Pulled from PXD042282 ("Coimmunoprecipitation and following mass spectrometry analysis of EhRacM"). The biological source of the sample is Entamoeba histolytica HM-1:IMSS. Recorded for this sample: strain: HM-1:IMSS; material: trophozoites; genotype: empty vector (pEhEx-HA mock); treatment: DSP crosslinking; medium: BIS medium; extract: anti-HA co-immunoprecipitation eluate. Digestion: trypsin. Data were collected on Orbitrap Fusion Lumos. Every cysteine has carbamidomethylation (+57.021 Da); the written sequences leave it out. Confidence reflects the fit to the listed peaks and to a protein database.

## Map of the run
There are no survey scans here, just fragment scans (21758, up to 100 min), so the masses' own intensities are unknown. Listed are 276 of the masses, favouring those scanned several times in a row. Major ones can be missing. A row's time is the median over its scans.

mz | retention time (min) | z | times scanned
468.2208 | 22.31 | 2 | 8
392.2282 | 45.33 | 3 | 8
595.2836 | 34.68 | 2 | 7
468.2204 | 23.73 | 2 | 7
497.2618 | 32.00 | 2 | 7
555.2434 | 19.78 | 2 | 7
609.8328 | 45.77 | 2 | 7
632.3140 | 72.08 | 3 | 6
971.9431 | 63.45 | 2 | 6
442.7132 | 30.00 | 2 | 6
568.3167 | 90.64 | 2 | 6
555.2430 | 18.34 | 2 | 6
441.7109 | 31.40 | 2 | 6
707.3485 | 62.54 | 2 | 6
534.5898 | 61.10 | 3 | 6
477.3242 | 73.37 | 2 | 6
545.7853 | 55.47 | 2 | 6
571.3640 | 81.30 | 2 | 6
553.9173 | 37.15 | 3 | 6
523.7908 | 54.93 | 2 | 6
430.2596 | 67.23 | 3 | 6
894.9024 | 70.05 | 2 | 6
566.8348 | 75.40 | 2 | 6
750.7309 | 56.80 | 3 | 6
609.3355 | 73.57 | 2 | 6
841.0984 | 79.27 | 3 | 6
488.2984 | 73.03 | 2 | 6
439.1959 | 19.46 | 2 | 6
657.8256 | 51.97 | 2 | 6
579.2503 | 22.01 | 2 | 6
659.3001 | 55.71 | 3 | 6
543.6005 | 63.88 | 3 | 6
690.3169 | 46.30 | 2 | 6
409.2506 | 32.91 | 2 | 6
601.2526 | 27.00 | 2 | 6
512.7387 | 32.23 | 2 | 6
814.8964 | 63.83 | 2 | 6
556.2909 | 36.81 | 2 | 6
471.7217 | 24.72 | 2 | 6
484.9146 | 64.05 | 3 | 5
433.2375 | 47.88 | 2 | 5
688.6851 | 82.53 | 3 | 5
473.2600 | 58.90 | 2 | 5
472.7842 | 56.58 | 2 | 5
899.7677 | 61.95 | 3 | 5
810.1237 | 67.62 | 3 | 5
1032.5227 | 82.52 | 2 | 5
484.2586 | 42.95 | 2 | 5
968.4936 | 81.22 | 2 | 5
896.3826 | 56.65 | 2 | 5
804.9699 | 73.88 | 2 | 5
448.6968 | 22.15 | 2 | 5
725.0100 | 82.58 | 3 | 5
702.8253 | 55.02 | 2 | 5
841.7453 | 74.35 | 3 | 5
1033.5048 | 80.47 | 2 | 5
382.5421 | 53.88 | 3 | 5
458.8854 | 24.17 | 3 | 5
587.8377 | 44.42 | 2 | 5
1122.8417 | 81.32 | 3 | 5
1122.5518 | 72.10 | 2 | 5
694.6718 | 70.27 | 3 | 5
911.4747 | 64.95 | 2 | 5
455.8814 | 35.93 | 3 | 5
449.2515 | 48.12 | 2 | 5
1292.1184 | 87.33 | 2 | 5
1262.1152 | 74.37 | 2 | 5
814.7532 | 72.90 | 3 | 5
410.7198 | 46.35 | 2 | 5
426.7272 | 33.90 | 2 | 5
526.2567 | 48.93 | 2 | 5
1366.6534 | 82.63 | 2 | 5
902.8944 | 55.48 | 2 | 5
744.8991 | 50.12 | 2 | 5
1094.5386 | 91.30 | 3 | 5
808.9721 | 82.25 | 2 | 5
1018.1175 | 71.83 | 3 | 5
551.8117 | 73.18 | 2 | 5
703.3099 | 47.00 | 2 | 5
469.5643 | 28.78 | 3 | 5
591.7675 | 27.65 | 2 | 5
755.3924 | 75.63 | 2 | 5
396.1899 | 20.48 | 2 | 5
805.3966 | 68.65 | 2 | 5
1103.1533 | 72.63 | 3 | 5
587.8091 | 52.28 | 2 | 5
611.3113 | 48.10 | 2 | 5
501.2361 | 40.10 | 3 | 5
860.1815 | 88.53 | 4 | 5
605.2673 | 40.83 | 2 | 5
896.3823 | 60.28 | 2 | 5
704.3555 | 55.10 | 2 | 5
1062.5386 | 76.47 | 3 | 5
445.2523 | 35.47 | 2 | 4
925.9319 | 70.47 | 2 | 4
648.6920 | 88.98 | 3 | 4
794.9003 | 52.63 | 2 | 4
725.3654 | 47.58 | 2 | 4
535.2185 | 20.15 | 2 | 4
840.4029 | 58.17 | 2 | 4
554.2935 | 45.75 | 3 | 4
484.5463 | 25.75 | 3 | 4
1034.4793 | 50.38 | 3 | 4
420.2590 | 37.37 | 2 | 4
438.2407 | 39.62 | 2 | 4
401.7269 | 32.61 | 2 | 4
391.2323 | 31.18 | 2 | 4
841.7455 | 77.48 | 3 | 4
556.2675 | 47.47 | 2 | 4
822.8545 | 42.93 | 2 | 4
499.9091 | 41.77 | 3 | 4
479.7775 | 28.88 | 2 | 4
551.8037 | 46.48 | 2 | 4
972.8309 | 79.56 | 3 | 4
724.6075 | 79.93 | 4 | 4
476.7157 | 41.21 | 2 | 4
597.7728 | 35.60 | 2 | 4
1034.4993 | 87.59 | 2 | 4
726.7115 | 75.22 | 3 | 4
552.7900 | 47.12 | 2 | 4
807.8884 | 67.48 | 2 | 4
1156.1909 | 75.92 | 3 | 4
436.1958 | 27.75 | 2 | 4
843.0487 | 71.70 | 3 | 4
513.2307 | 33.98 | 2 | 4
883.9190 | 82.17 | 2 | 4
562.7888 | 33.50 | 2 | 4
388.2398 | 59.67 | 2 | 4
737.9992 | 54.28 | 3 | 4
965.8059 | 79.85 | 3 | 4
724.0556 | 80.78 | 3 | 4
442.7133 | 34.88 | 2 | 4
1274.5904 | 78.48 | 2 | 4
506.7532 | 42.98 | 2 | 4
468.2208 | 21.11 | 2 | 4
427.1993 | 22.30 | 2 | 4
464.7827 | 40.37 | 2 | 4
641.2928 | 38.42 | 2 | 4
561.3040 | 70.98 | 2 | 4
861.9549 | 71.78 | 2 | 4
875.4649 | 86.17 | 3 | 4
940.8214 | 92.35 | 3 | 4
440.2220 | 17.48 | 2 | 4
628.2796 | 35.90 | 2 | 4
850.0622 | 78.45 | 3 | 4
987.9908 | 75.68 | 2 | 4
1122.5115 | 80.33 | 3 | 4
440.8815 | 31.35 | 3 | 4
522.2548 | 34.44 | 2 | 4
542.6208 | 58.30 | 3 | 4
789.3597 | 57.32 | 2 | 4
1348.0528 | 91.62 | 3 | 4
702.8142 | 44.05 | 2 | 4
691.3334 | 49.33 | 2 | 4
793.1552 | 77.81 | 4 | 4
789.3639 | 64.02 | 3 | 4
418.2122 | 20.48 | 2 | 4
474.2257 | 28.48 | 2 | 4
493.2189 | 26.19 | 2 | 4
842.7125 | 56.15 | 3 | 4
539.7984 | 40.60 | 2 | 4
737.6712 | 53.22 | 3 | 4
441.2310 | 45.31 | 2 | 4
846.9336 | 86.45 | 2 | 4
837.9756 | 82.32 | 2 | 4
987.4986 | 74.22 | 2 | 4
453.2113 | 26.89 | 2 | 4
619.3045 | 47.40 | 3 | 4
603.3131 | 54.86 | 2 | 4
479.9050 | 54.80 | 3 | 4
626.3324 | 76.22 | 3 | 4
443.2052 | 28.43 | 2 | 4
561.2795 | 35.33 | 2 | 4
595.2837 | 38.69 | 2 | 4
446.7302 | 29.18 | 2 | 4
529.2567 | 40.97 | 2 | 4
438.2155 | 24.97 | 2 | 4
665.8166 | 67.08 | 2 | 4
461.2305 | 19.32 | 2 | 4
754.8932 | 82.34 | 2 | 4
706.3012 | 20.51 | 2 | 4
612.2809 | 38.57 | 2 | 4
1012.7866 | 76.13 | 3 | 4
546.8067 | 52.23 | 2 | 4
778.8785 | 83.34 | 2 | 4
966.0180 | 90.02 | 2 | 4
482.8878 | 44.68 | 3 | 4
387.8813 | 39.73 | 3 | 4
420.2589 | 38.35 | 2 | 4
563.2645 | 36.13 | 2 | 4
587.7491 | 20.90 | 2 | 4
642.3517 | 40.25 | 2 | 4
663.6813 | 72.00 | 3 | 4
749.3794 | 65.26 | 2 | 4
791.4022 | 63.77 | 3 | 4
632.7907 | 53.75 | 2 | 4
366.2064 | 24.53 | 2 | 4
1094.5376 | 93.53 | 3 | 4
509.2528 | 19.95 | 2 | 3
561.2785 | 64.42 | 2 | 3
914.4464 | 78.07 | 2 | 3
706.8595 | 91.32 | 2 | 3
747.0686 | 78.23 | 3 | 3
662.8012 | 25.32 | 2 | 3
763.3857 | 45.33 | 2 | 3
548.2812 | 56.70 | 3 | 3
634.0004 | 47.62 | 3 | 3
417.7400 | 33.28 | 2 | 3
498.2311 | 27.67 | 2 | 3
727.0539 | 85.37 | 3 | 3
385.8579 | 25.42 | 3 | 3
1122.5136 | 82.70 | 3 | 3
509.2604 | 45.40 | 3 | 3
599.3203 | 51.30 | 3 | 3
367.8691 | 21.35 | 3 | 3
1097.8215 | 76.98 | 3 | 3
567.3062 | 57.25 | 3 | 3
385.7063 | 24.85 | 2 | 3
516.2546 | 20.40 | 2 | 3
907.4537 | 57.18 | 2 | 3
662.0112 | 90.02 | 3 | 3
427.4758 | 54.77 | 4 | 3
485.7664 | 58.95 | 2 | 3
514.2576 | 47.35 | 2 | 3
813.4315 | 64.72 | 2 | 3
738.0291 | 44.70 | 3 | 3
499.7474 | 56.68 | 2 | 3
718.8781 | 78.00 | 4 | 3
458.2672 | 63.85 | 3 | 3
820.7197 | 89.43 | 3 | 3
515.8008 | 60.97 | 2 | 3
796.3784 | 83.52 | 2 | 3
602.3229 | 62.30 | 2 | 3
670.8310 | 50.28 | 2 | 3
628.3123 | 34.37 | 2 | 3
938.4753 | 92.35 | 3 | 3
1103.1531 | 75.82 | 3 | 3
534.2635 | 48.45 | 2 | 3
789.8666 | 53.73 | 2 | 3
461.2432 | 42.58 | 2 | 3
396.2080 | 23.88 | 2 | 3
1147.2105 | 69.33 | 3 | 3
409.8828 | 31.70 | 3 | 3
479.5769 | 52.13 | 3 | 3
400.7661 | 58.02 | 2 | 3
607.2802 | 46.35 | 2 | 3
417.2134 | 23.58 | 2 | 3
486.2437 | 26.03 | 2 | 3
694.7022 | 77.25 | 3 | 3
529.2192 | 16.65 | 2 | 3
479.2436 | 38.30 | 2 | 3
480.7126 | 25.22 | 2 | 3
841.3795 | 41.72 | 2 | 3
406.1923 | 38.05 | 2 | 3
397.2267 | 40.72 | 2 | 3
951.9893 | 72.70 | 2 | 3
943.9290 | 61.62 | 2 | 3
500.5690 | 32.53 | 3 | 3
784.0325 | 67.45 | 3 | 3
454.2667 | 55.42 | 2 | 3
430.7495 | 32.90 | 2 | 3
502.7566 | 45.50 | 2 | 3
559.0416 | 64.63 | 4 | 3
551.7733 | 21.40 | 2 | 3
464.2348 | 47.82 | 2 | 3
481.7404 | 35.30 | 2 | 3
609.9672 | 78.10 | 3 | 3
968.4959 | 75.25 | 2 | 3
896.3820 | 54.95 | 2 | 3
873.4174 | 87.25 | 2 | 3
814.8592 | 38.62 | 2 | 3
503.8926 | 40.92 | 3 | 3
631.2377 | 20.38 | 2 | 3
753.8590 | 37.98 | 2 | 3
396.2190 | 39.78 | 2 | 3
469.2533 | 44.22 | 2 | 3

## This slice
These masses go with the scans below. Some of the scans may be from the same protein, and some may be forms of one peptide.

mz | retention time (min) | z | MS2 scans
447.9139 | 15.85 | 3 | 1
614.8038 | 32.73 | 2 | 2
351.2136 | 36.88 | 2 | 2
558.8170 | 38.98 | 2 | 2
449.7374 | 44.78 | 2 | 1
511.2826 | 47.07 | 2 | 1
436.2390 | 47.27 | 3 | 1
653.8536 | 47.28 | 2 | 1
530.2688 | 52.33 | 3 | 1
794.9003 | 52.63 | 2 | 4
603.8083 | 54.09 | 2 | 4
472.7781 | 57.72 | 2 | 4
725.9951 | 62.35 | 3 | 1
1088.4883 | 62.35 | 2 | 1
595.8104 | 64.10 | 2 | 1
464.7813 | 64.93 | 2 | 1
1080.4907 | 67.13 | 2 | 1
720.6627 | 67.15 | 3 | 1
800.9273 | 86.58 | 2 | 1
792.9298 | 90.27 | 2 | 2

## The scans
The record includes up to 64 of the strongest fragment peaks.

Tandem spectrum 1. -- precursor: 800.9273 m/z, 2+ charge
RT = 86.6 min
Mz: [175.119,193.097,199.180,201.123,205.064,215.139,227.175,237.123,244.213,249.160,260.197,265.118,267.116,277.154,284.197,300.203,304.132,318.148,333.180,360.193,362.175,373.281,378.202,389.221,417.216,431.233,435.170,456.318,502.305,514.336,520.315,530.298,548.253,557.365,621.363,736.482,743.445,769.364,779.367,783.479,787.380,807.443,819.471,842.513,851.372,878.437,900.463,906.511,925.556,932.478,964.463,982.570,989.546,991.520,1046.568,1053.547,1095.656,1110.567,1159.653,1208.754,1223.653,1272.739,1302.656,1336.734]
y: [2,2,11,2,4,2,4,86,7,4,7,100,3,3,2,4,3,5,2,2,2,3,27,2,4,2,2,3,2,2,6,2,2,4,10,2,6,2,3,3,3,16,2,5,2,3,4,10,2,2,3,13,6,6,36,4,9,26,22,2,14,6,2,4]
Annotation: y2 +LK at 260.20, y3 +I at 373.28, y4 +M[Oxidation] at 520.32, y5 +T at 621.36, y6 +W at 807.44, y7 +V at 906.51, y8 +M[Oxidation] at 1053.55, y9 +G at 1110.57, y10 +L at 1223.65, y11 +I at 1336.73, b2 +TY at 265.12, b3 +I at 378.20, y4-CH4SO at 456.32, y4-H2O at 502.31, y5-CH4SO at 557.37, y6-CH4SO at 743.45, y7-CH4SO at 842.51, y8-CH4SO at 989.55, y9-CH4SO at 1046.57, y10-CH4SO at 1159.65, y11-CH4SO at 1272.74, b3-H2O at 360.19, b5-H2O at 530.30, a2 at 237.12, int. IL-CO at 199.18, int. GM[Oxidation] at 205.06, int. IL at 227.18, int. YI-CO at 249.16, int. YI at 277.15, int. ILG at 284.20, int. GM[Oxidation]V at 304.13, int. LGM[Oxidation] at 318.15, int. TM[Oxidation]I at 362.18, int. LGM[Oxidation]V at 417.22, int. ILGM[Oxidation] at 431.23, int. WTM[Oxidation] at 435.17, int. WTM[Oxidation]I at 548.25
Putative peptide: TYILGM[Oxidation]VWTM[Oxidation]ILK
Confidence: 99%

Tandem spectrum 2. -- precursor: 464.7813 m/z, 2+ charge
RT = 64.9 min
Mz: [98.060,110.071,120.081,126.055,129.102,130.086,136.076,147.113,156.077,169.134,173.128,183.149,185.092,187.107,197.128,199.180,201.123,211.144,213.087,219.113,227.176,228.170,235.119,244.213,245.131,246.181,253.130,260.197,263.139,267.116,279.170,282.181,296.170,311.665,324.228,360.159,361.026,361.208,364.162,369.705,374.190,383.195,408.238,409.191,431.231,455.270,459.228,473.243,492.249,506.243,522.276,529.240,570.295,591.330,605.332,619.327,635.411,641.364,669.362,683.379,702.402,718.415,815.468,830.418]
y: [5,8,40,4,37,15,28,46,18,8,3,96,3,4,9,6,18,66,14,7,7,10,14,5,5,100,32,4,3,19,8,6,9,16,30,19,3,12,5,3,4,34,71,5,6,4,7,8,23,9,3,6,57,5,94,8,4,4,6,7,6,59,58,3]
Annotation: y1 +K at 147.11, y2 +V at 246.18, y3 +D at 361.21, y4 +M at 492.25, y5 +L at 605.33, y6 +I at 718.42, y7 +P at 815.47, y7²⁺ at 408.24, b2 +IP at 211.14, b3 +I at 324.23, b6 +LMD at 683.38, y1-H2O at 129.10, y1-NH3 at 130.09, y2-H2O at 228.17, a2 at 183.15, int. IL-CO at 199.18, int. IL at 227.18, int. LM at 245.13, int. LMD at 360.16, int. PILM at 455.27, int. LMDV at 459.23, int. ILMD at 473.24, int. PILMD at 570.30, int. PILMDV at 669.36
Putative peptide: IPILMDVK
Confidence: 99%

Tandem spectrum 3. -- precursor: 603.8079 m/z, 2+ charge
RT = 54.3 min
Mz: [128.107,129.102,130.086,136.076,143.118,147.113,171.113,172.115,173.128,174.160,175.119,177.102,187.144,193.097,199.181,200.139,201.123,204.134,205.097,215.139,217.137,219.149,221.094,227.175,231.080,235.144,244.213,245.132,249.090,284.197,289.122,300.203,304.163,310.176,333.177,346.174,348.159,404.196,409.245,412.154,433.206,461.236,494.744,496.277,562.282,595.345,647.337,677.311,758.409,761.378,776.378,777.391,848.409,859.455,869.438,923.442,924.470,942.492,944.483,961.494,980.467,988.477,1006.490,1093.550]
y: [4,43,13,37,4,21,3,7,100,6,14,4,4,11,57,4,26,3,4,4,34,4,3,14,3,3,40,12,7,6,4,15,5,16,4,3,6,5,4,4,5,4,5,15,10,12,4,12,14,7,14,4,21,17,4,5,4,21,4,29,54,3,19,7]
Annotation: y1 +K at 147.11, y2 +Y at 310.18, y3 +V at 409.25, y4 +S at 496.28, y5 +V at 595.35, y6 +Y at 758.41, y7 +T at 859.46, y8 +M[Oxidation] at 1006.49, b2 +SI at 201.12, b3 +M[Oxidation] at 348.16, y1-H2O at 129.10, y1-NH3 at 130.09, y8-CH4SO at 942.49, y8-H2O at 988.48, y8-H2O²⁺ at 494.74, a2 at 173.13, int. M[Oxidation]TY at 412.15, imm Y at 136.08
Putative peptide: SIM[Oxidation]TYVSVYK
Confidence: 99%
Probably co-isolated: MILSNTLEER (2+, m/z 603.31): y1 at 175.12, b2 at 245.13, y2 at 304.16, y3 at 433.21, y5 at 647.34, y6 at 761.38, y7 at 848.41, y8 at 961.49

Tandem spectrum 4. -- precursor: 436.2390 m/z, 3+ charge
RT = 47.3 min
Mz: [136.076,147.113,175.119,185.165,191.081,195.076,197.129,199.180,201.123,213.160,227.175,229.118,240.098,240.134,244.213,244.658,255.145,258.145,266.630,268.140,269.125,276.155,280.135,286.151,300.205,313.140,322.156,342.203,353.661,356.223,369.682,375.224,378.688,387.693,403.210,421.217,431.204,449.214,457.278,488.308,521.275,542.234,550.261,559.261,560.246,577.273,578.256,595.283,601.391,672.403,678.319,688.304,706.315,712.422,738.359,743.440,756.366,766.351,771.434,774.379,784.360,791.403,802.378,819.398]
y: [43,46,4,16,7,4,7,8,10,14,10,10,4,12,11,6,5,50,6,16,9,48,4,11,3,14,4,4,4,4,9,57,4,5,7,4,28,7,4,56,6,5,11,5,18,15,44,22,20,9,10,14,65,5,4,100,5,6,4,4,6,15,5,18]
Annotation: y1 +K at 147.11, y2 +E at 276.16, y3 +V at 375.22, y4 +L at 488.31, y4²⁺ at 244.66, y5 +L at 601.39, b2 +ER at 286.15, b3 +Y at 449.21, b4 +E at 578.26, b5 +Q at 706.32, b5²⁺ at 353.66, b6 +L at 819.40, y2-H2O at 258.15, y6-NH3 at 712.42, y6-H2O²⁺ at 356.22, b2-H2O at 268.14, b2-NH3 at 269.13, b3-H2O at 431.20, b4-H2O at 560.25, b5-H2O at 688.30, b6-NH3 at 802.38, a3 at 421.22, a4 at 550.26, a5 at 678.32, a6 at 791.40, int. LV-CO at 185.17, int. LL-CO at 199.18, int. VE-CO at 201.12, int. LV at 213.16, int. LL at 227.18, int. VE at 229.12, int. LVE at 342.20, int. RYEQ at 577.27, imm Y at 136.08
Putative peptide: ERYEQLLVEK
Confidence: 99%

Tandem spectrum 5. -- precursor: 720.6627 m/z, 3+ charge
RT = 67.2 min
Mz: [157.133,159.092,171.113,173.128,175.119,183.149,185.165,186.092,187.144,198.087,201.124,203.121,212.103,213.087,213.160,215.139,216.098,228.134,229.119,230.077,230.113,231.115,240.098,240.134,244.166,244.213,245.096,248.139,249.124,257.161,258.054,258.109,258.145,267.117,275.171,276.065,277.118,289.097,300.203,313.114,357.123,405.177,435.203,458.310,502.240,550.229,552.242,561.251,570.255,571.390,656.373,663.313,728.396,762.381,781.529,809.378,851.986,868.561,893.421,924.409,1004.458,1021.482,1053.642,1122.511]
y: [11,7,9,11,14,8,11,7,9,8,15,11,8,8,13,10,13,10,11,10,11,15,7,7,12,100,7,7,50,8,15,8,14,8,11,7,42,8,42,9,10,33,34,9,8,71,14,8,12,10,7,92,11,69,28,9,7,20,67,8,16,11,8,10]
Annotation: y2 +QK at 275.17, y3 +C at 435.20, y4 +D at 550.23, y5 +I at 663.31, y6 +V at 762.38, y7 +M at 893.42, y8 +Q at 1021.48, b2 +FE at 277.12, b3 +Q at 405.18, b4 +F at 552.24, b7 +SGL at 809.38, b8 +D at 924.41, y2-H2O at 257.16, y2-NH3 at 258.15, y8-NH3 at 1004.46, y8-H2O²⁺ at 502.24, a2 at 249.12, int. GL at 171.11, int. VI-CO at 185.17, int. NT-H2O at 198.09, int. LD-CO at 201.12, int. MV-CO at 203.12, int. TQ-H2O at 212.10, int. VI at 213.16, int. NT at 216.10, int. LD at 229.12, int. DN at 230.08, int. TQ at 230.11, int. MV at 231.12, int. EQ-H2O at 240.10, int. EQ at 258.11, int. DC at 276.07, int. CQ at 289.10
Putative peptide: FEQFSGLDNTQMVIDCQK
Confidence: 99%

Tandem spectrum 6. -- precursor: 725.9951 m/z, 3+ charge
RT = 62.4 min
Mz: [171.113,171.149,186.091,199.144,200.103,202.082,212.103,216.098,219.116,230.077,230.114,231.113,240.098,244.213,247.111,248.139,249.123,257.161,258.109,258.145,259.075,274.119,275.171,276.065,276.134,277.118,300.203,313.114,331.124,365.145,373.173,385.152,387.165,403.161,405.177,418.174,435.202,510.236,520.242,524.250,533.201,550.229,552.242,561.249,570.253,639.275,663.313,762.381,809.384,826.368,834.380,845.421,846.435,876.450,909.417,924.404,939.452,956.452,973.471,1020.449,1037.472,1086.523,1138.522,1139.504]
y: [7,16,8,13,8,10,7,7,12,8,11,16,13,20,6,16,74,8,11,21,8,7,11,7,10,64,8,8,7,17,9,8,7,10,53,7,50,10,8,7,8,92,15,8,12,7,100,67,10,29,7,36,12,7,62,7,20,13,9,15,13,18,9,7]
Relative to scan 5, the neutral mass is about 16.00 Da heavier. The peaks in common include scan 5's b4, b7, b8, y2, y3, y4, y5 and y6. Moved by the same mass: scan 5's y7 to 909.42, y8 to 1037.47.
Annotation: y2 +QK at 275.17, y3 +C at 435.20, y4 +D at 550.23, y5 +I at 663.31, y6 +V at 762.38, y7 +M[Oxidation] at 909.42, y8 +Q at 1037.47, y9 +T at 1138.52, b2 +FE at 277.12, b3 +Q at 405.18, b4 +F at 552.24, b5 +S at 639.28, b7 +GL at 809.38, b8 +D at 924.40, b10 +NT at 1139.50, y2-H2O at 257.16, y2-NH3 at 258.15, y3-NH3 at 418.17, y4-NH3 at 533.20, y7-CH4SO at 845.42, y8-CH4SO at 973.47, y8-H2O²⁺ at 510.24, y9-NH3²⁺ at 561.25, b3-H2O at 387.17, b9-H2O at 1020.45, a2 at 249.12, a4 at 524.25, int. GL at 171.11, int. DN-CO at 202.08, int. TQ-H2O at 212.10, int. NT at 216.10, int. M[Oxidation]V-CO at 219.12, int. DN at 230.08, int. TQ at 230.11, int. EQ-H2O at 240.10, int. M[Oxidation]V at 247.11, int. QF-CO at 248.14, int. EQ at 258.11, int. DC at 276.07, int. QF at 276.13, int. DNT-H2O at 313.11, int. DNT at 331.12, int. SGLD at 373.17
Putative peptide: FEQFSGLDNTQM[Oxidation]VIDCQK
Confidence: 99%

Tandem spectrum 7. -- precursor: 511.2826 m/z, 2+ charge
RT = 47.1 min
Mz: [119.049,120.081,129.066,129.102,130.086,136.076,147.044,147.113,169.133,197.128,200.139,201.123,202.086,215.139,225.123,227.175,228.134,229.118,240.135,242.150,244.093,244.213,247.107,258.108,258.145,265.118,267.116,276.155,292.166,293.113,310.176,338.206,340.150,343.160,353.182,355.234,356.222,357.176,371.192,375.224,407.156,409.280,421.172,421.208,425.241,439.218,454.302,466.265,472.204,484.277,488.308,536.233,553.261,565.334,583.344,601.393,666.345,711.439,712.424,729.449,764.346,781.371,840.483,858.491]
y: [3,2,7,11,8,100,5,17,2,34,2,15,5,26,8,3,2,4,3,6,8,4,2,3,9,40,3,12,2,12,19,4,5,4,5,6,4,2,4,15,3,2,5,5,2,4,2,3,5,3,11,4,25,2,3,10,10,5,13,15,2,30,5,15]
Against scan 4, this peptide measures about 285.14 Da lighter. Recurring here: scan 4's y1, y2, y3, y4 and y5. Moved by the same mass: scan 4's b4 to 293.11 (b2 here), b5 to 421.17 (b3 here).
Annotation: y1 +K at 147.11, y2 +E at 276.16, y3 +V at 375.22, y4 +L at 488.31, y5 +L at 601.39, y6 +Q at 729.45, y7 +E at 858.49, b2 +YE at 293.11, b3 +Q at 421.17, y1-H2O at 129.10, y1-NH3 at 130.09, y2-H2O at 258.15, y6-H2O at 711.44, y6-NH3 at 712.42, y6-H2O²⁺ at 356.22, y7-H2O at 840.48, a2 at 265.12, int. VE-CO at 201.12, int. LL at 227.18, int. VE at 229.12, int. QL at 242.15, int. EQ at 258.11, int. EQL-H2O at 353.18, int. QLL at 355.23, int. EQL at 371.19, int. QLLV at 454.30, int. EQLL at 484.28, imm Y at 136.08
Putative peptide: YEQLLVEK
Confidence: 99%
Probably co-isolated: EIDINEYK (2+, m/z 512.25): y2 at 310.18, y3 at 439.22, y4 at 553.26, y5 at 666.35, y6 at 781.37

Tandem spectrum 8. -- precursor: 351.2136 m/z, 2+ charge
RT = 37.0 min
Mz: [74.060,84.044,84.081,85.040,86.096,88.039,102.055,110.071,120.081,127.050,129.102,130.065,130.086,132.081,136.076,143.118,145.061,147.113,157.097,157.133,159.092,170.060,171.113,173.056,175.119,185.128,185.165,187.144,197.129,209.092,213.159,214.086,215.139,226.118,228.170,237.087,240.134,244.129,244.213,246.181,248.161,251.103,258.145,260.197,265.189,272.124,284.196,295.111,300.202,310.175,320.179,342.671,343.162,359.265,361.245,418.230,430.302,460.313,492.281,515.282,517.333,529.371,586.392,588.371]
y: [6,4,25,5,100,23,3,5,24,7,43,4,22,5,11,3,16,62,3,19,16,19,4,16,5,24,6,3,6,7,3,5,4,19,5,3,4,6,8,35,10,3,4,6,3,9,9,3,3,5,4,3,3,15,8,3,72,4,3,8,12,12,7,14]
Annotation: y1 +K at 147.11, y2 +V at 246.18, y3 +L at 359.27, y4 +A at 430.30, y5 +V at 529.37, y5²⁺ at 265.19, y6 +G at 586.39, b2 +DG at 173.06, b3 +V at 272.12, b4 +A at 343.16, y1-H2O at 129.10, y1-NH3 at 130.09, y2-H2O at 228.17, a1 at 88.04, a2 at 145.06, a3 at 244.13, int. VA-CO at 143.12, int. GV at 157.10, int. AL-CO at 157.13, int. VA at 171.11, int. AL at 185.13, int. LV-CO at 185.17, int. LV at 213.16, int. VAL at 284.20, imm K-NH3 at 84.08, imm L/I at 86.10
Putative peptide: DGVALVK
Confidence: 99%

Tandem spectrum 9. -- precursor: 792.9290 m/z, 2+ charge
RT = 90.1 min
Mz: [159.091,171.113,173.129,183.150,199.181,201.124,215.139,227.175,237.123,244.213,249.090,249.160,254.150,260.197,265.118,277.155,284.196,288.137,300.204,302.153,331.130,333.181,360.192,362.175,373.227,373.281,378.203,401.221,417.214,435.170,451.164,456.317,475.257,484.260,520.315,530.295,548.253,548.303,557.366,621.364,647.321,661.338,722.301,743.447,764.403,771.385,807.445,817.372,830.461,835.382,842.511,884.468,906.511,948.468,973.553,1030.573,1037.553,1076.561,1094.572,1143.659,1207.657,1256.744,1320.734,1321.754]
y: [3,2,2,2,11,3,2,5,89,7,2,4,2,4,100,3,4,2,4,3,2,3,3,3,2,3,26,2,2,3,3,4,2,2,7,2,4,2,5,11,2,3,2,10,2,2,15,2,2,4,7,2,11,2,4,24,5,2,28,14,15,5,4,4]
Compared with scan 1, the neutral mass is about 16.00 Da lighter. The peaks in common include that scan's b2, b3, y2, y3, y4, y5, y6 and y7. Moved by the same mass: that scan's y8 to 1037.55, y9 to 1094.57, y10 to 1207.66, y11 to 1320.73.
Annotation: y2 +LK at 260.20, y3 +I at 373.28, y4 +M[Oxidation] at 520.32, y5 +T at 621.36, y6 +W at 807.45, y7 +V at 906.51, y8 +M at 1037.55, y9 +G at 1094.57, y10 +L at 1207.66, y11 +I at 1320.73, b2 +TY at 265.12, b3 +I at 378.20, b5 +LG at 548.30, y4-CH4SO at 456.32, y5-CH4SO at 557.37, y6-CH4SO at 743.45, y7-CH4SO at 842.51, y8-CH4SO at 973.55, y9-CH4SO at 1030.57, y9-H2O at 1076.56, y10-CH4SO at 1143.66, y11-CH4SO at 1256.74, b3-H2O at 360.19, b5-H2O at 530.30, b6-H2O at 661.34, a2 at 237.12, int. LG at 171.11, int. IL-CO at 199.18, int. IL at 227.18, int. TM[Oxidation] at 249.09, int. YI-CO at 249.16, int. YI at 277.16, int. ILG at 284.20, int. GMV at 288.14, int. LGM at 302.15, int. TM[Oxidation]I at 362.18, int. LGMV at 401.22, int. WTM[Oxidation] at 435.17, int. TM[Oxidation]IL at 475.26, int. WTM[Oxidation]I at 548.25, imm W at 159.09
Putative peptide: TYILGMVWTM[Oxidation]ILK
Confidence: 99%

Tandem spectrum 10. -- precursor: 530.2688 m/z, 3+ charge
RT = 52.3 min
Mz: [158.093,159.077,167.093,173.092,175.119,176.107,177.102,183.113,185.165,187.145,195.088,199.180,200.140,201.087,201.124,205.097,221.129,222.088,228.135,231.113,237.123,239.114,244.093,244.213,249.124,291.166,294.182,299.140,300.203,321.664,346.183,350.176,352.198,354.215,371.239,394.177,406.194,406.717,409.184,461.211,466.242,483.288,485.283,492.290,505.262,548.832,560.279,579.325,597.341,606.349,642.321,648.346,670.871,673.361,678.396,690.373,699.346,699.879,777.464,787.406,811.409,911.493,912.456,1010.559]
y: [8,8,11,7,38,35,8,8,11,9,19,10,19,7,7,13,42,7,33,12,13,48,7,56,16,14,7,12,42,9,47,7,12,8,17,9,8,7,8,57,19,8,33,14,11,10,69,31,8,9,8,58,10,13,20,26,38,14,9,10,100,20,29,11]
Annotation: y1 +R at 175.12, y3 +GN at 346.18, y4 +D at 461.21, y5 +V at 560.28, y7 +NI at 787.41, b2 +LN at 228.14, y1-NH3 at 158.09, a2 at 200.14
Putative peptide: LNTSVSAENIVDGNR
Confidence: 99%

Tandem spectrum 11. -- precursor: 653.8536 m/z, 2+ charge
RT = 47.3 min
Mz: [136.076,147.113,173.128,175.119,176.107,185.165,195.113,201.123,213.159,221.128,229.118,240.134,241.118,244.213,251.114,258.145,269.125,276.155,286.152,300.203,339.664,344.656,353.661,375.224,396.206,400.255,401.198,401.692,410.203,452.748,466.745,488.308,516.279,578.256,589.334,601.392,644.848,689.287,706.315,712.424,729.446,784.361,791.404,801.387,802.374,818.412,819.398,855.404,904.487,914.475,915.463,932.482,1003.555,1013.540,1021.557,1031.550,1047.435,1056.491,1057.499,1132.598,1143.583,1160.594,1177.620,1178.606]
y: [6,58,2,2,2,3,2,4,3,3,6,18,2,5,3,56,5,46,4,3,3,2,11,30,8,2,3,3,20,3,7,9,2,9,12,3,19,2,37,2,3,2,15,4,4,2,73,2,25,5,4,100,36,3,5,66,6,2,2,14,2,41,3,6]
The same neutral mass as scan 4, in a different charge state and at about the same time. Recurring here: that scan's b5, b5²⁺, b6, y1, y2, y3, y4 and y5.
Annotation: y1 +K at 147.11, y2 +E at 276.16, y3 +V at 375.22, y4 +L at 488.31, y5 +L at 601.39, y6 +Q at 729.45, y8 +YE at 1021.56, y9²⁺ +R at 589.33, b2 +ER at 286.15, b4 +YE at 578.26, b5 +Q at 706.32, b5²⁺ at 353.66, b6 +L at 819.40, b6²⁺ at 410.20, b7 +L at 932.48, b7²⁺ at 466.75, b8 +V at 1031.55, b8²⁺ at 516.28, b9 +E at 1160.59, y2-H2O at 258.15, y6-NH3 at 712.42, b2-NH3 at 269.13, b5-NH3 at 689.29, b5-H2O²⁺ at 344.66, b6-H2O at 801.39, b6-NH3 at 802.37, b6-H2O²⁺ at 401.20, b6-NH3²⁺ at 401.69, b7-H2O at 914.48, b7-NH3 at 915.46, b8-H2O at 1013.54, a6 at 791.40, a7 at 904.49, a8 at 1003.56, a9 at 1132.60, prec-H2O²⁺ at 644.85, int. LV-CO at 185.17, int. VE-CO at 201.12, int. LV at 213.16, int. VE at 229.12, imm Y at 136.08
Putative peptide: ERYEQLLVEK
Confidence: 99%

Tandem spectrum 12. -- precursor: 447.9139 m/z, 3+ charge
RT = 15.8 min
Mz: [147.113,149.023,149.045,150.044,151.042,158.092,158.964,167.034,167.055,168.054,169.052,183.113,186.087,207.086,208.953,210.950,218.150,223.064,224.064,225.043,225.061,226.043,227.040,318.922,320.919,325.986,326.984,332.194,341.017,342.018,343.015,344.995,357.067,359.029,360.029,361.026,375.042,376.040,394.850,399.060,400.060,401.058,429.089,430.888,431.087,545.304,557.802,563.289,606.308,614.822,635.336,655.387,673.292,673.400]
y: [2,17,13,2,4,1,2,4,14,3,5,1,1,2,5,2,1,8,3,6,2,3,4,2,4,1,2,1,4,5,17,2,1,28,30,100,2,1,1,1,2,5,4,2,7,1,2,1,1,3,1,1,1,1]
Annotation: y1 +K at 147.11, y2 +A at 218.15, y3 +N at 332.19, y5 +NV at 545.30, y6 +K at 673.40, y10²⁺ at 557.80, y11²⁺ +N at 614.82, y11-NH3²⁺ at 606.31
Putative peptide: INANQQKNVNAK
Confidence: 90%

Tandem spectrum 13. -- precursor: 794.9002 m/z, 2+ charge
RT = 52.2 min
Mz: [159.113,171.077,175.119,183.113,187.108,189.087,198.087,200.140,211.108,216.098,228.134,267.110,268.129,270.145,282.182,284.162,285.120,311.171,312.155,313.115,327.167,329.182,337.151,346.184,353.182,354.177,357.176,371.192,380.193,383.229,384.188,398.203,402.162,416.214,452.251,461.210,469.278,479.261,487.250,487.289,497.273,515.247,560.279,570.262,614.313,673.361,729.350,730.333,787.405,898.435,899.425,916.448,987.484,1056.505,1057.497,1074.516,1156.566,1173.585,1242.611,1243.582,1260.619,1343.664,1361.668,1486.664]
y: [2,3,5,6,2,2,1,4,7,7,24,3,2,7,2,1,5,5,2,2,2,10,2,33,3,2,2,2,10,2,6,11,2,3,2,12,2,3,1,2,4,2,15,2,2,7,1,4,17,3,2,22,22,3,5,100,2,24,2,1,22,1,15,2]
Same neutral mass as scan 10, at another charge and at about the same time. Recurring here: scan 10's b2, y1, y3, y4, y5 and y7.
Annotation: y1 +R at 175.12, y3 +GN at 346.18, y4 +D at 461.21, y5 +V at 560.28, y7 +NI at 787.41, y9 +AE at 987.48, y10 +S at 1074.52, y11 +V at 1173.59, y12 +S at 1260.62, y13 +T at 1361.67, b2 +LN at 228.13, b3 +T at 329.18, b4 +S at 416.21, y10-H2O at 1056.51, y10-NH3 at 1057.50, y11-NH3 at 1156.57, y12-H2O at 1242.61, y12-NH3 at 1243.58, y13-H2O at 1343.66, y14-H2O²⁺ at 729.35, b2-NH3 at 211.11, b3-H2O at 311.17, b3-NH3 at 312.16, b4-H2O at 398.20, b5-H2O at 497.27, b9-H2O at 898.44, a2 at 200.14, int. SV-CO at 159.11, int. TS-H2O at 171.08, int. SV at 187.11, int. TS at 189.09, int. NT-H2O at 198.09, int. NT at 216.10, int. ENI at 357.18, int. SAEN at 402.16
Putative peptide: LNTSVSAENIVDGNR
Confidence: 99%

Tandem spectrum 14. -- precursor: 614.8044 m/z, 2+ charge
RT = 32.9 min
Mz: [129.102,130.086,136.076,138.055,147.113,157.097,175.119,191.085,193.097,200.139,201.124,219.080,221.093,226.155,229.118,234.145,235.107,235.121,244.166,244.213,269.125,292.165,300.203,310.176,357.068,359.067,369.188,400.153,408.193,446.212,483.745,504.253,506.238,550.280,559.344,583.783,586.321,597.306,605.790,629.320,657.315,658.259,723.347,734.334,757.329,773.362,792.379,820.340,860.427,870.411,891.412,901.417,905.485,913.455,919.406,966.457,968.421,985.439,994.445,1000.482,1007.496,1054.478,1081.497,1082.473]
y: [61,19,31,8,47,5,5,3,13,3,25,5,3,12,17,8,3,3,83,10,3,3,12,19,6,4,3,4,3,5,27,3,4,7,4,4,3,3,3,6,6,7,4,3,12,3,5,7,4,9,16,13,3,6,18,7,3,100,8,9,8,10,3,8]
Annotation: y1 +K at 147.11, y2 +P at 244.17, y7 at 901.42, y8 +V at 1000.48, b2 +DL at 229.12, b6 at 773.36, b7 +P at 870.41, b8 +D at 985.44, y1-H2O at 129.10, y1-NH3 at 130.09, y2-H2O at 226.16, b3-H2O at 310.18, b8-NH3 at 968.42, a2 at 201.12, prec-H2O²⁺ at 605.79, int. RPD at 369.19
Putative peptide: DLVCERPDPK
Confidence: 99%
Probably co-isolated: FDSRPCGVYK (2+, m/z 614.79): b4 at 506.24, y6 at 723.35, b7 at 820.34, b8 at 919.41, b9 at 1082.47

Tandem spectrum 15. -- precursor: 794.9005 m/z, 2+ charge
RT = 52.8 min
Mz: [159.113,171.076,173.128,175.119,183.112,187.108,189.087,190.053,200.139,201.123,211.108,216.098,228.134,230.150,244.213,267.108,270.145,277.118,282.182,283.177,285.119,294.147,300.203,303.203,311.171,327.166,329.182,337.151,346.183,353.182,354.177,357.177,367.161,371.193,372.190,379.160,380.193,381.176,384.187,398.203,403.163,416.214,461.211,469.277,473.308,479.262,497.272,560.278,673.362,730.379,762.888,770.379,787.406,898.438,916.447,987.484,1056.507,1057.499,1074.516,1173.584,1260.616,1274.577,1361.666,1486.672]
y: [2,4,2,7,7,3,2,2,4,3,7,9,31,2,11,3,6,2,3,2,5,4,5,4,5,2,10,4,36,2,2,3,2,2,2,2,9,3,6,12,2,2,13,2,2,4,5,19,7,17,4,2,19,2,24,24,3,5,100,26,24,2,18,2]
Same precursor as scan 13. The peaks in common include that scan's y4, y5, y7, y9, y10, y11, y12 and y13.
Annotation: y1 +R at 175.12, y3 +GN at 346.18, y4 +D at 461.21, y5 +V at 560.28, y7 +NI at 787.41, y9 +AE at 987.48, y10 +S at 1074.52, y11 +V at 1173.58, y12 +S at 1260.62, y13 +T at 1361.67, b2 +LN at 228.13, b3 +T at 329.18, b4 +S at 416.21, y7-NH3 at 770.38, y10-H2O at 1056.51, y10-NH3 at 1057.50, b2-NH3 at 211.11, b3-H2O at 311.17, b4-H2O at 398.20, b5-H2O at 497.27, a2 at 200.14, int. SV-CO at 159.11, int. TS-H2O at 171.08, int. SV at 187.11, int. TS at 189.09, int. NT at 216.10, int. ENI at 357.18
Putative peptide: LNTSVSAENIVDGNR
Confidence: 99%

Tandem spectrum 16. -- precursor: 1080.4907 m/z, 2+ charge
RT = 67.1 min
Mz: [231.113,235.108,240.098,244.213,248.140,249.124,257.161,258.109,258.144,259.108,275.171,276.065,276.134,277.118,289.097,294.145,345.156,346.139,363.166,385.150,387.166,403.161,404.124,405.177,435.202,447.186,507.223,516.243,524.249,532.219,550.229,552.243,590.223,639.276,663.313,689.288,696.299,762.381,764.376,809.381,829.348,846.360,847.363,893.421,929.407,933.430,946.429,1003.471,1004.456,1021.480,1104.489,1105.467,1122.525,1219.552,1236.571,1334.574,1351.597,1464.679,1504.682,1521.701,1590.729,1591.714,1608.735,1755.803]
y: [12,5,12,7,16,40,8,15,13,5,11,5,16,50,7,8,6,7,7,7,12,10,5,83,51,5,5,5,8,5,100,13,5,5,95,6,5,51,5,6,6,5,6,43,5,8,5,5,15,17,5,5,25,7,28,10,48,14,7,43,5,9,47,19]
Same neutral mass as scan 5, in a different charge state and at about the same time. Recurring here: scan 5's b7, y2, y3, y4, y5, y6, y7 and y8.
Annotation: y2 +QK at 275.17, y3 +C at 435.20, y4 +D at 550.23, y5 +I at 663.31, y6 +V at 762.38, y7 +M at 893.42, y8 +Q at 1021.48, y9 +T at 1122.53, y10 +N at 1236.57, y11 +D at 1351.60, y12 +L at 1464.68, y13 +G at 1521.70, y14 +S at 1608.74, y15 +F at 1755.80, b2 +FE at 277.12, b3 +Q at 405.18, b4 +F at 552.24, b5 +S at 639.28, b6 +G at 696.30, b7 +L at 809.38, y2-H2O at 257.16, y2-NH3 at 258.14, y4-H2O at 532.22, y8-H2O at 1003.47, y8-NH3 at 1004.46, y10-NH3 at 1219.55, y11-NH3 at 1334.57, y13-NH3 at 1504.68, y14-H2O at 1590.73, y14-NH3 at 1591.71, y16-H2O²⁺ at 933.43, b2-H2O at 259.11, b3-H2O at 387.17, a2 at 249.12, a4 at 524.25, int. FS at 235.11, int. EQ-H2O at 240.10, int. QF-CO at 248.14, int. EQ at 258.11, int. DC at 276.07, int. QF at 276.13, int. CQ at 289.10, int. QFS-H2O at 345.16, int. QFS at 363.17, int. DCQ at 404.12
Putative peptide: FEQFSGLDNTQMVIDCQK
Confidence: 99%

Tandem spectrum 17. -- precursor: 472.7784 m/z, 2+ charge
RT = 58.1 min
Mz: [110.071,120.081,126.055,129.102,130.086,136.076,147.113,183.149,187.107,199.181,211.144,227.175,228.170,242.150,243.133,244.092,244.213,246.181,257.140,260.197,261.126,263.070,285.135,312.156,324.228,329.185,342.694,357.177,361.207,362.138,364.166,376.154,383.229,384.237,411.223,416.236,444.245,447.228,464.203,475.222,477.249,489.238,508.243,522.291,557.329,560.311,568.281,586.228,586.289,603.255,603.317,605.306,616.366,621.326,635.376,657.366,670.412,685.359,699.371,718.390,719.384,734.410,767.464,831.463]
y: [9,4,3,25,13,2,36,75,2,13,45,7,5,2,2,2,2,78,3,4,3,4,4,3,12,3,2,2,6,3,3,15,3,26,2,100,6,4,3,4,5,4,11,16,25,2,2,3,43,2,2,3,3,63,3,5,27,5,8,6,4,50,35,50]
Relative to scan 2, this peptide measures about 15.99 Da heavier. Recurring here: that scan's b2, b3, y1, y2 and y3. Shifted by that mass: that scan's b6 to 699.37, y4 to 508.24, y5 to 621.33, y6 to 734.41, y7 to 831.46.
Annotation: y1 +K at 147.11, y2 +V at 246.18, y3 +D at 361.21, y4 +M[Oxidation] at 508.24, y5 +L at 621.33, y6 +I at 734.41, y7 +P at 831.46, y7²⁺ at 416.24, b2 +IP at 211.14, b3 +I at 324.23, b6 +LM[Oxidation]D at 699.37, y1-H2O at 129.10, y1-NH3 at 130.09, y2-H2O at 228.17, y4-CH4SO at 444.25, y5-CH4SO at 557.33, y5-H2O at 603.32, y6-CH4SO at 670.41, y7-CH4SO at 767.46, y7-CH4SO²⁺ at 384.24, b6-CH4SO at 635.38, a2 at 183.15, int. IL-CO at 199.18, int. IL at 227.18, int. LM[Oxidation] at 261.13, int. M[Oxidation]D at 263.07, int. M[Oxidation]DV at 362.14, int. LM[Oxidation]D at 376.15, int. LM[Oxidation]DV at 475.22, int. ILM[Oxidation]D at 489.24, int. PILM[Oxidation]D at 586.29, int. PILM[Oxidation]DV at 685.36
Putative peptide: IPILM[Oxidation]DVK
Confidence: 99%

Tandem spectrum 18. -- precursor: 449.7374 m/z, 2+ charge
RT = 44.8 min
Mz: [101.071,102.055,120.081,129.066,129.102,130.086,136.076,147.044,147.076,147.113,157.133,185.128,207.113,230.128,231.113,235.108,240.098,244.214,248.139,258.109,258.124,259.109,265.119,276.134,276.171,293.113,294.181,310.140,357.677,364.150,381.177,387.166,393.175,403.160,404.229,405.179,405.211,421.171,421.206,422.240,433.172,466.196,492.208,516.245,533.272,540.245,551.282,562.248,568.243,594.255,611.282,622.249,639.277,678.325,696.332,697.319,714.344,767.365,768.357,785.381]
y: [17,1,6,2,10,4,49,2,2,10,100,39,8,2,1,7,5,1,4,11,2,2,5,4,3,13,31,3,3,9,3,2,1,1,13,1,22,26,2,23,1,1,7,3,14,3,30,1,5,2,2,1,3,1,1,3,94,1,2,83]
Annotation: y1 +K at 147.11, y2 +F at 294.18, y3 +Q at 422.24, y4 +E at 551.28, y5 +Y at 714.34, y5²⁺ at 357.68, y6 +A at 785.38, b2 +LA at 185.13, y1-H2O at 129.10, y1-NH3 at 130.09, y2-H2O at 276.17, y3-H2O at 404.23, y3-NH3 at 405.21, y4-H2O at 533.27, y5-H2O at 696.33, y5-NH3 at 697.32, y6-H2O at 767.37, y6-NH3 at 768.36, a2 at 157.13, int. AY-CO at 207.11, int. AY at 235.11, int. EQ-H2O at 240.10, int. QF-CO at 248.14, int. EQ at 258.11, int. YE-CO at 265.12, int. QF at 276.13, int. YE at 293.11, int. AYE at 364.15, int. EQF-H2O at 387.17, int. YEQ-H2O at 403.16, int. EQF at 405.18, int. YEQ at 421.17, int. AYEQ at 492.21, int. YEQF at 568.24, imm Q at 101.07, imm E at 102.06, imm F at 120.08, imm Y at 136.08
Putative peptide: LAYEQFK
Confidence: 99%

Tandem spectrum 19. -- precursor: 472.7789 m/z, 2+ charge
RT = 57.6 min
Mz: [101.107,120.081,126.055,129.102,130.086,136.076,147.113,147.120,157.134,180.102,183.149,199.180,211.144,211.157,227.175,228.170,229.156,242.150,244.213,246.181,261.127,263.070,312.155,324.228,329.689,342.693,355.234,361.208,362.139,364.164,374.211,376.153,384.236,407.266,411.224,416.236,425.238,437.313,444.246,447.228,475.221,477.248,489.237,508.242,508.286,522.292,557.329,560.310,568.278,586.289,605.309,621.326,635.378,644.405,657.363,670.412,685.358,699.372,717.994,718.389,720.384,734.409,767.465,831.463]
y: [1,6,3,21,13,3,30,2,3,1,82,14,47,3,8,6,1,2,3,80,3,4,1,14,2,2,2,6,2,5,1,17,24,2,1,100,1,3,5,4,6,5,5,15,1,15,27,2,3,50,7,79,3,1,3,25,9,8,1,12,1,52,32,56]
The same precursor as scan 17. Recurring here: that scan's y1, y2, y3, y4, y5, y6, y7 and y7²⁺.
Annotation: y1 +K at 147.11, y2 +V at 246.18, y3 +D at 361.21, y4 +M[Oxidation] at 508.24, y5 +L at 621.33, y6 +I at 734.41, y7 +P at 831.46, y7²⁺ at 416.24, b2 +IP at 211.14, b3 +I at 324.23, b4 +L at 437.31, b6 +M[Oxidation]D at 699.37, y1-H2O at 129.10, y1-NH3 at 130.09, y2-H2O at 228.17, y2-NH3 at 229.16, y4-CH4SO at 444.25, y5-CH4SO at 557.33, y6-CH4SO at 670.41, y7-CH4SO at 767.47, y7-CH4SO²⁺ at 384.24, b6-CH4SO at 635.38, a2 at 183.15, int. LM[Oxidation] at 261.13, int. M[Oxidation]D at 263.07, int. M[Oxidation]DV at 362.14, int. ILM[Oxidation] at 374.21, int. LM[Oxidation]D at 376.15, int. LM[Oxidation]DV at 475.22, int. ILM[Oxidation]D at 489.24, int. PILM[Oxidation]D at 586.29, int. PILM[Oxidation]DV at 685.36, imm K at 101.11
Putative peptide: IPILM[Oxidation]DVK
Confidence: 99%
Probably co-isolated: ILIQLCGK (2+, m/z 472.78): b2 at 227.18, y3 at 364.16, y4 at 477.25, y5 at 605.31, y6 at 718.39

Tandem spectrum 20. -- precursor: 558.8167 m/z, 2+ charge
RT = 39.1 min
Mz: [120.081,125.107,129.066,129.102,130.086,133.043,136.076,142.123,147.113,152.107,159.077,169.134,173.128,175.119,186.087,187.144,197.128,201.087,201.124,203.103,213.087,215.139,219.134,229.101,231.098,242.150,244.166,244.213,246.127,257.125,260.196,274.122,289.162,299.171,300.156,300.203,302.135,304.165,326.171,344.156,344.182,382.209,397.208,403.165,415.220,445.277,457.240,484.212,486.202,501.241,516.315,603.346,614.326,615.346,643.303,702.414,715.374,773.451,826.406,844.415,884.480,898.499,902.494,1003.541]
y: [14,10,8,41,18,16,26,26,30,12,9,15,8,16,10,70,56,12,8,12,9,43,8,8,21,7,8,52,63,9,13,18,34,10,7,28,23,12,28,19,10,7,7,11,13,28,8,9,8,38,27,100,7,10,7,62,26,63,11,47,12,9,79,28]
Annotation: y1 +K at 147.11, y2 +I at 260.20, y4 +GQ at 445.28, y5 +A at 516.32, y6 +S at 603.35, y7 +V at 702.41, y8 +A at 773.45, y9 +E at 902.49, y10 +T at 1003.54, b2 +LT at 215.14, b3 +E at 344.18, b4 +A at 415.22, y1-H2O at 129.10, y1-NH3 at 130.09, y9-H2O at 884.48, b2-H2O at 197.13, b3-H2O at 326.17, b4-H2O at 397.21, a2 at 187.14, int. AG at 129.07, int. SA at 159.08, int. GQ at 186.09, int. EA at 201.09, int. TE-CO at 203.10, int. TE-H2O at 213.09, int. TE at 231.10, int. QI at 242.15, int. AGQ at 257.13, int. GQI at 299.17, int. EAV at 300.16, int. TEA at 302.14, int. SAGQ at 344.16
Putative peptide: LTEAVSAGQIK
Confidence: 99%

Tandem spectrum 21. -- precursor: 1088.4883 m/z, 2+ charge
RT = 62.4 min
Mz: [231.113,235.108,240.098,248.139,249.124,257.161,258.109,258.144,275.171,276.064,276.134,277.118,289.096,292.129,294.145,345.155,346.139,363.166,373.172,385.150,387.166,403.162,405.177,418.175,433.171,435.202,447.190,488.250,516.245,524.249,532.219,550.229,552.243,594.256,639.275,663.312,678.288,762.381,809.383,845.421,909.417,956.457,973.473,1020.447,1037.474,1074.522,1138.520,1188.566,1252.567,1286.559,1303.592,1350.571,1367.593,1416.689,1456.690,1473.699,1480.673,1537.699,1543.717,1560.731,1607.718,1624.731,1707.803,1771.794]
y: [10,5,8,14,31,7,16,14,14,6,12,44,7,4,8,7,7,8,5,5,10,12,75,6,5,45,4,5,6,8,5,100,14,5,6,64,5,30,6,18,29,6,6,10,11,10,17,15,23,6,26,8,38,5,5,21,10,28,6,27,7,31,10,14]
The same neutral mass as scan 6, in a different charge state and at about the same time. Shared peaks include that scan's y2, y3, y4, y5, y6, y7, y8 and y9.
Annotation: y2 +QK at 275.17, y3 +C at 435.20, y4 +D at 550.23, y5 +I at 663.31, y6 +V at 762.38, y7 +M[Oxidation] at 909.42, y8 +Q at 1037.47, y9 +T at 1138.52, y10 +N at 1252.57, y11 +D at 1367.59, y12 +L at 1480.67, y13 +G at 1537.70, y14 +S at 1624.73, y15 +F at 1771.79, b2 +FE at 277.12, b3 +Q at 405.18, b4 +F at 552.24, b5 +S at 639.28, b7 +GL at 809.38, y2-H2O at 257.16, y2-NH3 at 258.14, y3-NH3 at 418.18, y4-H2O at 532.22, y7-CH4SO at 845.42, y8-CH4SO at 973.47, y9-CH4SO at 1074.52, y10-CH4SO at 1188.57, y11-CH4SO at 1303.59, y11-NH3 at 1350.57, y13-CH4SO at 1473.70, y14-CH4SO at 1560.73, y14-NH3 at 1607.72, y15-CH4SO at 1707.80, b3-H2O at 387.17, b6-H2O at 678.29, b9-H2O at 1020.45, a2 at 249.12, a4 at 524.25, int. FS at 235.11, int. EQ-H2O at 240.10, int. QF-CO at 248.14, int. EQ at 258.11, int. DC at 276.06, int. QF at 276.13, int. CQ at 289.10, int. FSG at 292.13, int. QFS-H2O at 345.16, int. QFS at 363.17, int. SGLD at 373.17, int. QM[Oxidation]VI at 488.25
Putative peptide: FEQFSGLDNTQM[Oxidation]VIDCQK
Confidence: 99%

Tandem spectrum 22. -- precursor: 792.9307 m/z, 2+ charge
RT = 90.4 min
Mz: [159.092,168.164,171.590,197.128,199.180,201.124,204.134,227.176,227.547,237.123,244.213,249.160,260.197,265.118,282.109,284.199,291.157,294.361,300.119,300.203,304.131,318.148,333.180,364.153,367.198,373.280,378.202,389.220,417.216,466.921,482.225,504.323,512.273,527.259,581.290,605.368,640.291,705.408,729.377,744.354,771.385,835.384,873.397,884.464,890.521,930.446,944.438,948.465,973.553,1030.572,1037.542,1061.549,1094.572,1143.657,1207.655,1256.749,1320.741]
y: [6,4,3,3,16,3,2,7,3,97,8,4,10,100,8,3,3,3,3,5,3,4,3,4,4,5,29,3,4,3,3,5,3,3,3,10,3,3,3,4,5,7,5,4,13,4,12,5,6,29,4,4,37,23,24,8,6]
Same precursor as scan 9 and at about the same time. A modification may sit on another residue here, which would move the fragments between the two sites. Recurring here: scan 9's b2, b3, y2, y3, y8, y9, y10 and y11.
Annotation: y2 +LK at 260.20, y3 +I at 373.28, y4 +M at 504.32, y5 +T at 605.37, y7 +VW at 890.52, y8 +M[Oxidation] at 1037.54, y9 +G at 1094.57, y10 +L at 1207.66, y11 +I at 1320.74, b2 +TY at 265.12, b3 +I at 378.20, y8-CH4SO at 973.55, y9-CH4SO at 1030.57, y10-CH4SO at 1143.66, y11-CH4SO at 1256.75, a2 at 237.12, int. IL-CO at 199.18, int. IL at 227.18, int. ILG at 284.20, int. GM[Oxidation]V at 304.13, int. LGM[Oxidation] at 318.15, int. LGM[Oxidation]V at 417.22, imm W at 159.09
Putative peptide: TYILGM[Oxidation]VWTMILK
Confidence: 99%

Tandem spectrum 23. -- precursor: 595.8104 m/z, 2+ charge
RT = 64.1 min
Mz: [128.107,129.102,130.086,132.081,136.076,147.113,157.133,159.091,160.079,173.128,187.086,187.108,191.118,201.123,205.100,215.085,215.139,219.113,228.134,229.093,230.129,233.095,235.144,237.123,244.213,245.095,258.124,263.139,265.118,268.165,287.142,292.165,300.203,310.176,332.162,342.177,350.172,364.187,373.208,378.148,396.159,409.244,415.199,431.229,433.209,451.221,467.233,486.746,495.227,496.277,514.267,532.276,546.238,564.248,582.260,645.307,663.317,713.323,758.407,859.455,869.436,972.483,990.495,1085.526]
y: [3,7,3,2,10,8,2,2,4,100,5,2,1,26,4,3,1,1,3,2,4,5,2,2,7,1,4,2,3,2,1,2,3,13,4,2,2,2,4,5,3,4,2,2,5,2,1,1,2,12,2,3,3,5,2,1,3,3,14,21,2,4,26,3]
Against scan 3, this peptide measures about 16.00 Da lighter. Recurring here: that scan's b2, y1, y2, y3, y4, y6 and y7. Shifted by that mass: that scan's b3 to 332.16, y8 to 990.50.
Annotation: y1 +K at 147.11, y2 +Y at 310.18, y3 +V at 409.24, y4 +S at 496.28, y6 +YV at 758.41, y7 +T at 859.46, y8 +M at 990.50, b2 +SI at 201.12, b3 +M at 332.16, b4 +T at 433.21, y1-H2O at 129.10, y1-NH3 at 130.09, y2-H2O at 292.17, y8-H2O at 972.48, y8-H2O²⁺ at 486.75, b4-H2O at 415.20, a2 at 173.13, int. VS at 187.11, int. MT-CO at 205.10, int. MT-H2O at 215.09, int. MT at 233.10, int. YV-CO at 235.14, int. TY-CO at 237.12, int. YV at 263.14, int. TY at 265.12, int. YVS at 350.17, int. TYV at 364.19, int. MTY-H2O at 378.15, int. MTY at 396.16, int. TYVS at 451.22, int. MTYV at 495.23, imm Y at 136.08
Putative peptide: SIMTYVSVYK
Confidence: 99%

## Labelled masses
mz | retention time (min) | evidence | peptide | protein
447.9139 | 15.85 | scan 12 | INANQQKNVNAK | Actinin-like protein, putative (C4M1S6)
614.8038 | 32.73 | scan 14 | DLVCERPDPK | Actinin-like protein, putative (C4M1S6)
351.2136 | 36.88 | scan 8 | DGVALVK | Actinin-like protein, putative (C4M1S6)
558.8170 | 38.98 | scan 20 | LTEAVSAGQIK | Actinin-like protein, putative (C4M1S6)
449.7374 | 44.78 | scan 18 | LAYEQFK | Actinin-like protein, putative (C4M1S6)
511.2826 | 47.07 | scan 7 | YEQLLVEK | Actinin-like protein, putative (C4M1S6)
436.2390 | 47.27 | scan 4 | ERYEQLLVEK | Actinin-like protein, putative (C4M1S6)
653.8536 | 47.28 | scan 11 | ERYEQLLVEK | Actinin-like protein, putative (C4M1S6)
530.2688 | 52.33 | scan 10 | LNTSVSAENIVDGNR | Actinin-like protein, putative (C4M1S6)
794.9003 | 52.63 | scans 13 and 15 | LNTSVSAENIVDGNR | Actinin-like protein, putative (C4M1S6)
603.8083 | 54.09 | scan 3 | SIM[Oxidation]TYVSVYK | Actinin-like protein, putative (C4M1S6)
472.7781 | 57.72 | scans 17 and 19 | IPILM[Oxidation]DVK | Actinin-like protein, putative (C4M1S6)
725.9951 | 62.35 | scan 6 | FEQFSGLDNTQM[Oxidation]VIDCQK | Actinin-like protein, putative (C4M1S6)
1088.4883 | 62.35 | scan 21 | FEQFSGLDNTQM[Oxidation]VIDCQK | Actinin-like protein, putative (C4M1S6)
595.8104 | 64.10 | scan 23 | SIMTYVSVYK | Actinin-like protein, putative (C4M1S6)
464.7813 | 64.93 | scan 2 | IPILMDVK | Actinin-like protein, putative (C4M1S6)
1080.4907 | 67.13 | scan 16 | FEQFSGLDNTQMVIDCQK | Actinin-like protein, putative (C4M1S6)
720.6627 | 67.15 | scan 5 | FEQFSGLDNTQMVIDCQK | Actinin-like protein, putative (C4M1S6)
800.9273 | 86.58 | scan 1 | TYILGM[Oxidation]VWTM[Oxidation]ILK | Actinin-like protein, putative (C4M1S6)
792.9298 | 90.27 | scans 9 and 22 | TYILGMVWTM[Oxidation]ILK | Actinin-like protein, putative (C4M1S6)

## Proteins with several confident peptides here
- Scans 1, 2, 3, 4, 5, 6, 7, 8, 9, 10, 11, 12, 13, 14, 15, 16, 17, 18, 19, 20, 21, 22 and 23: 12 peptides of Actinin-like protein, putative (EHI_164440, C4M1S6). These scans cover residues 6-33, 36-47 and 76-156 of its 522 residues.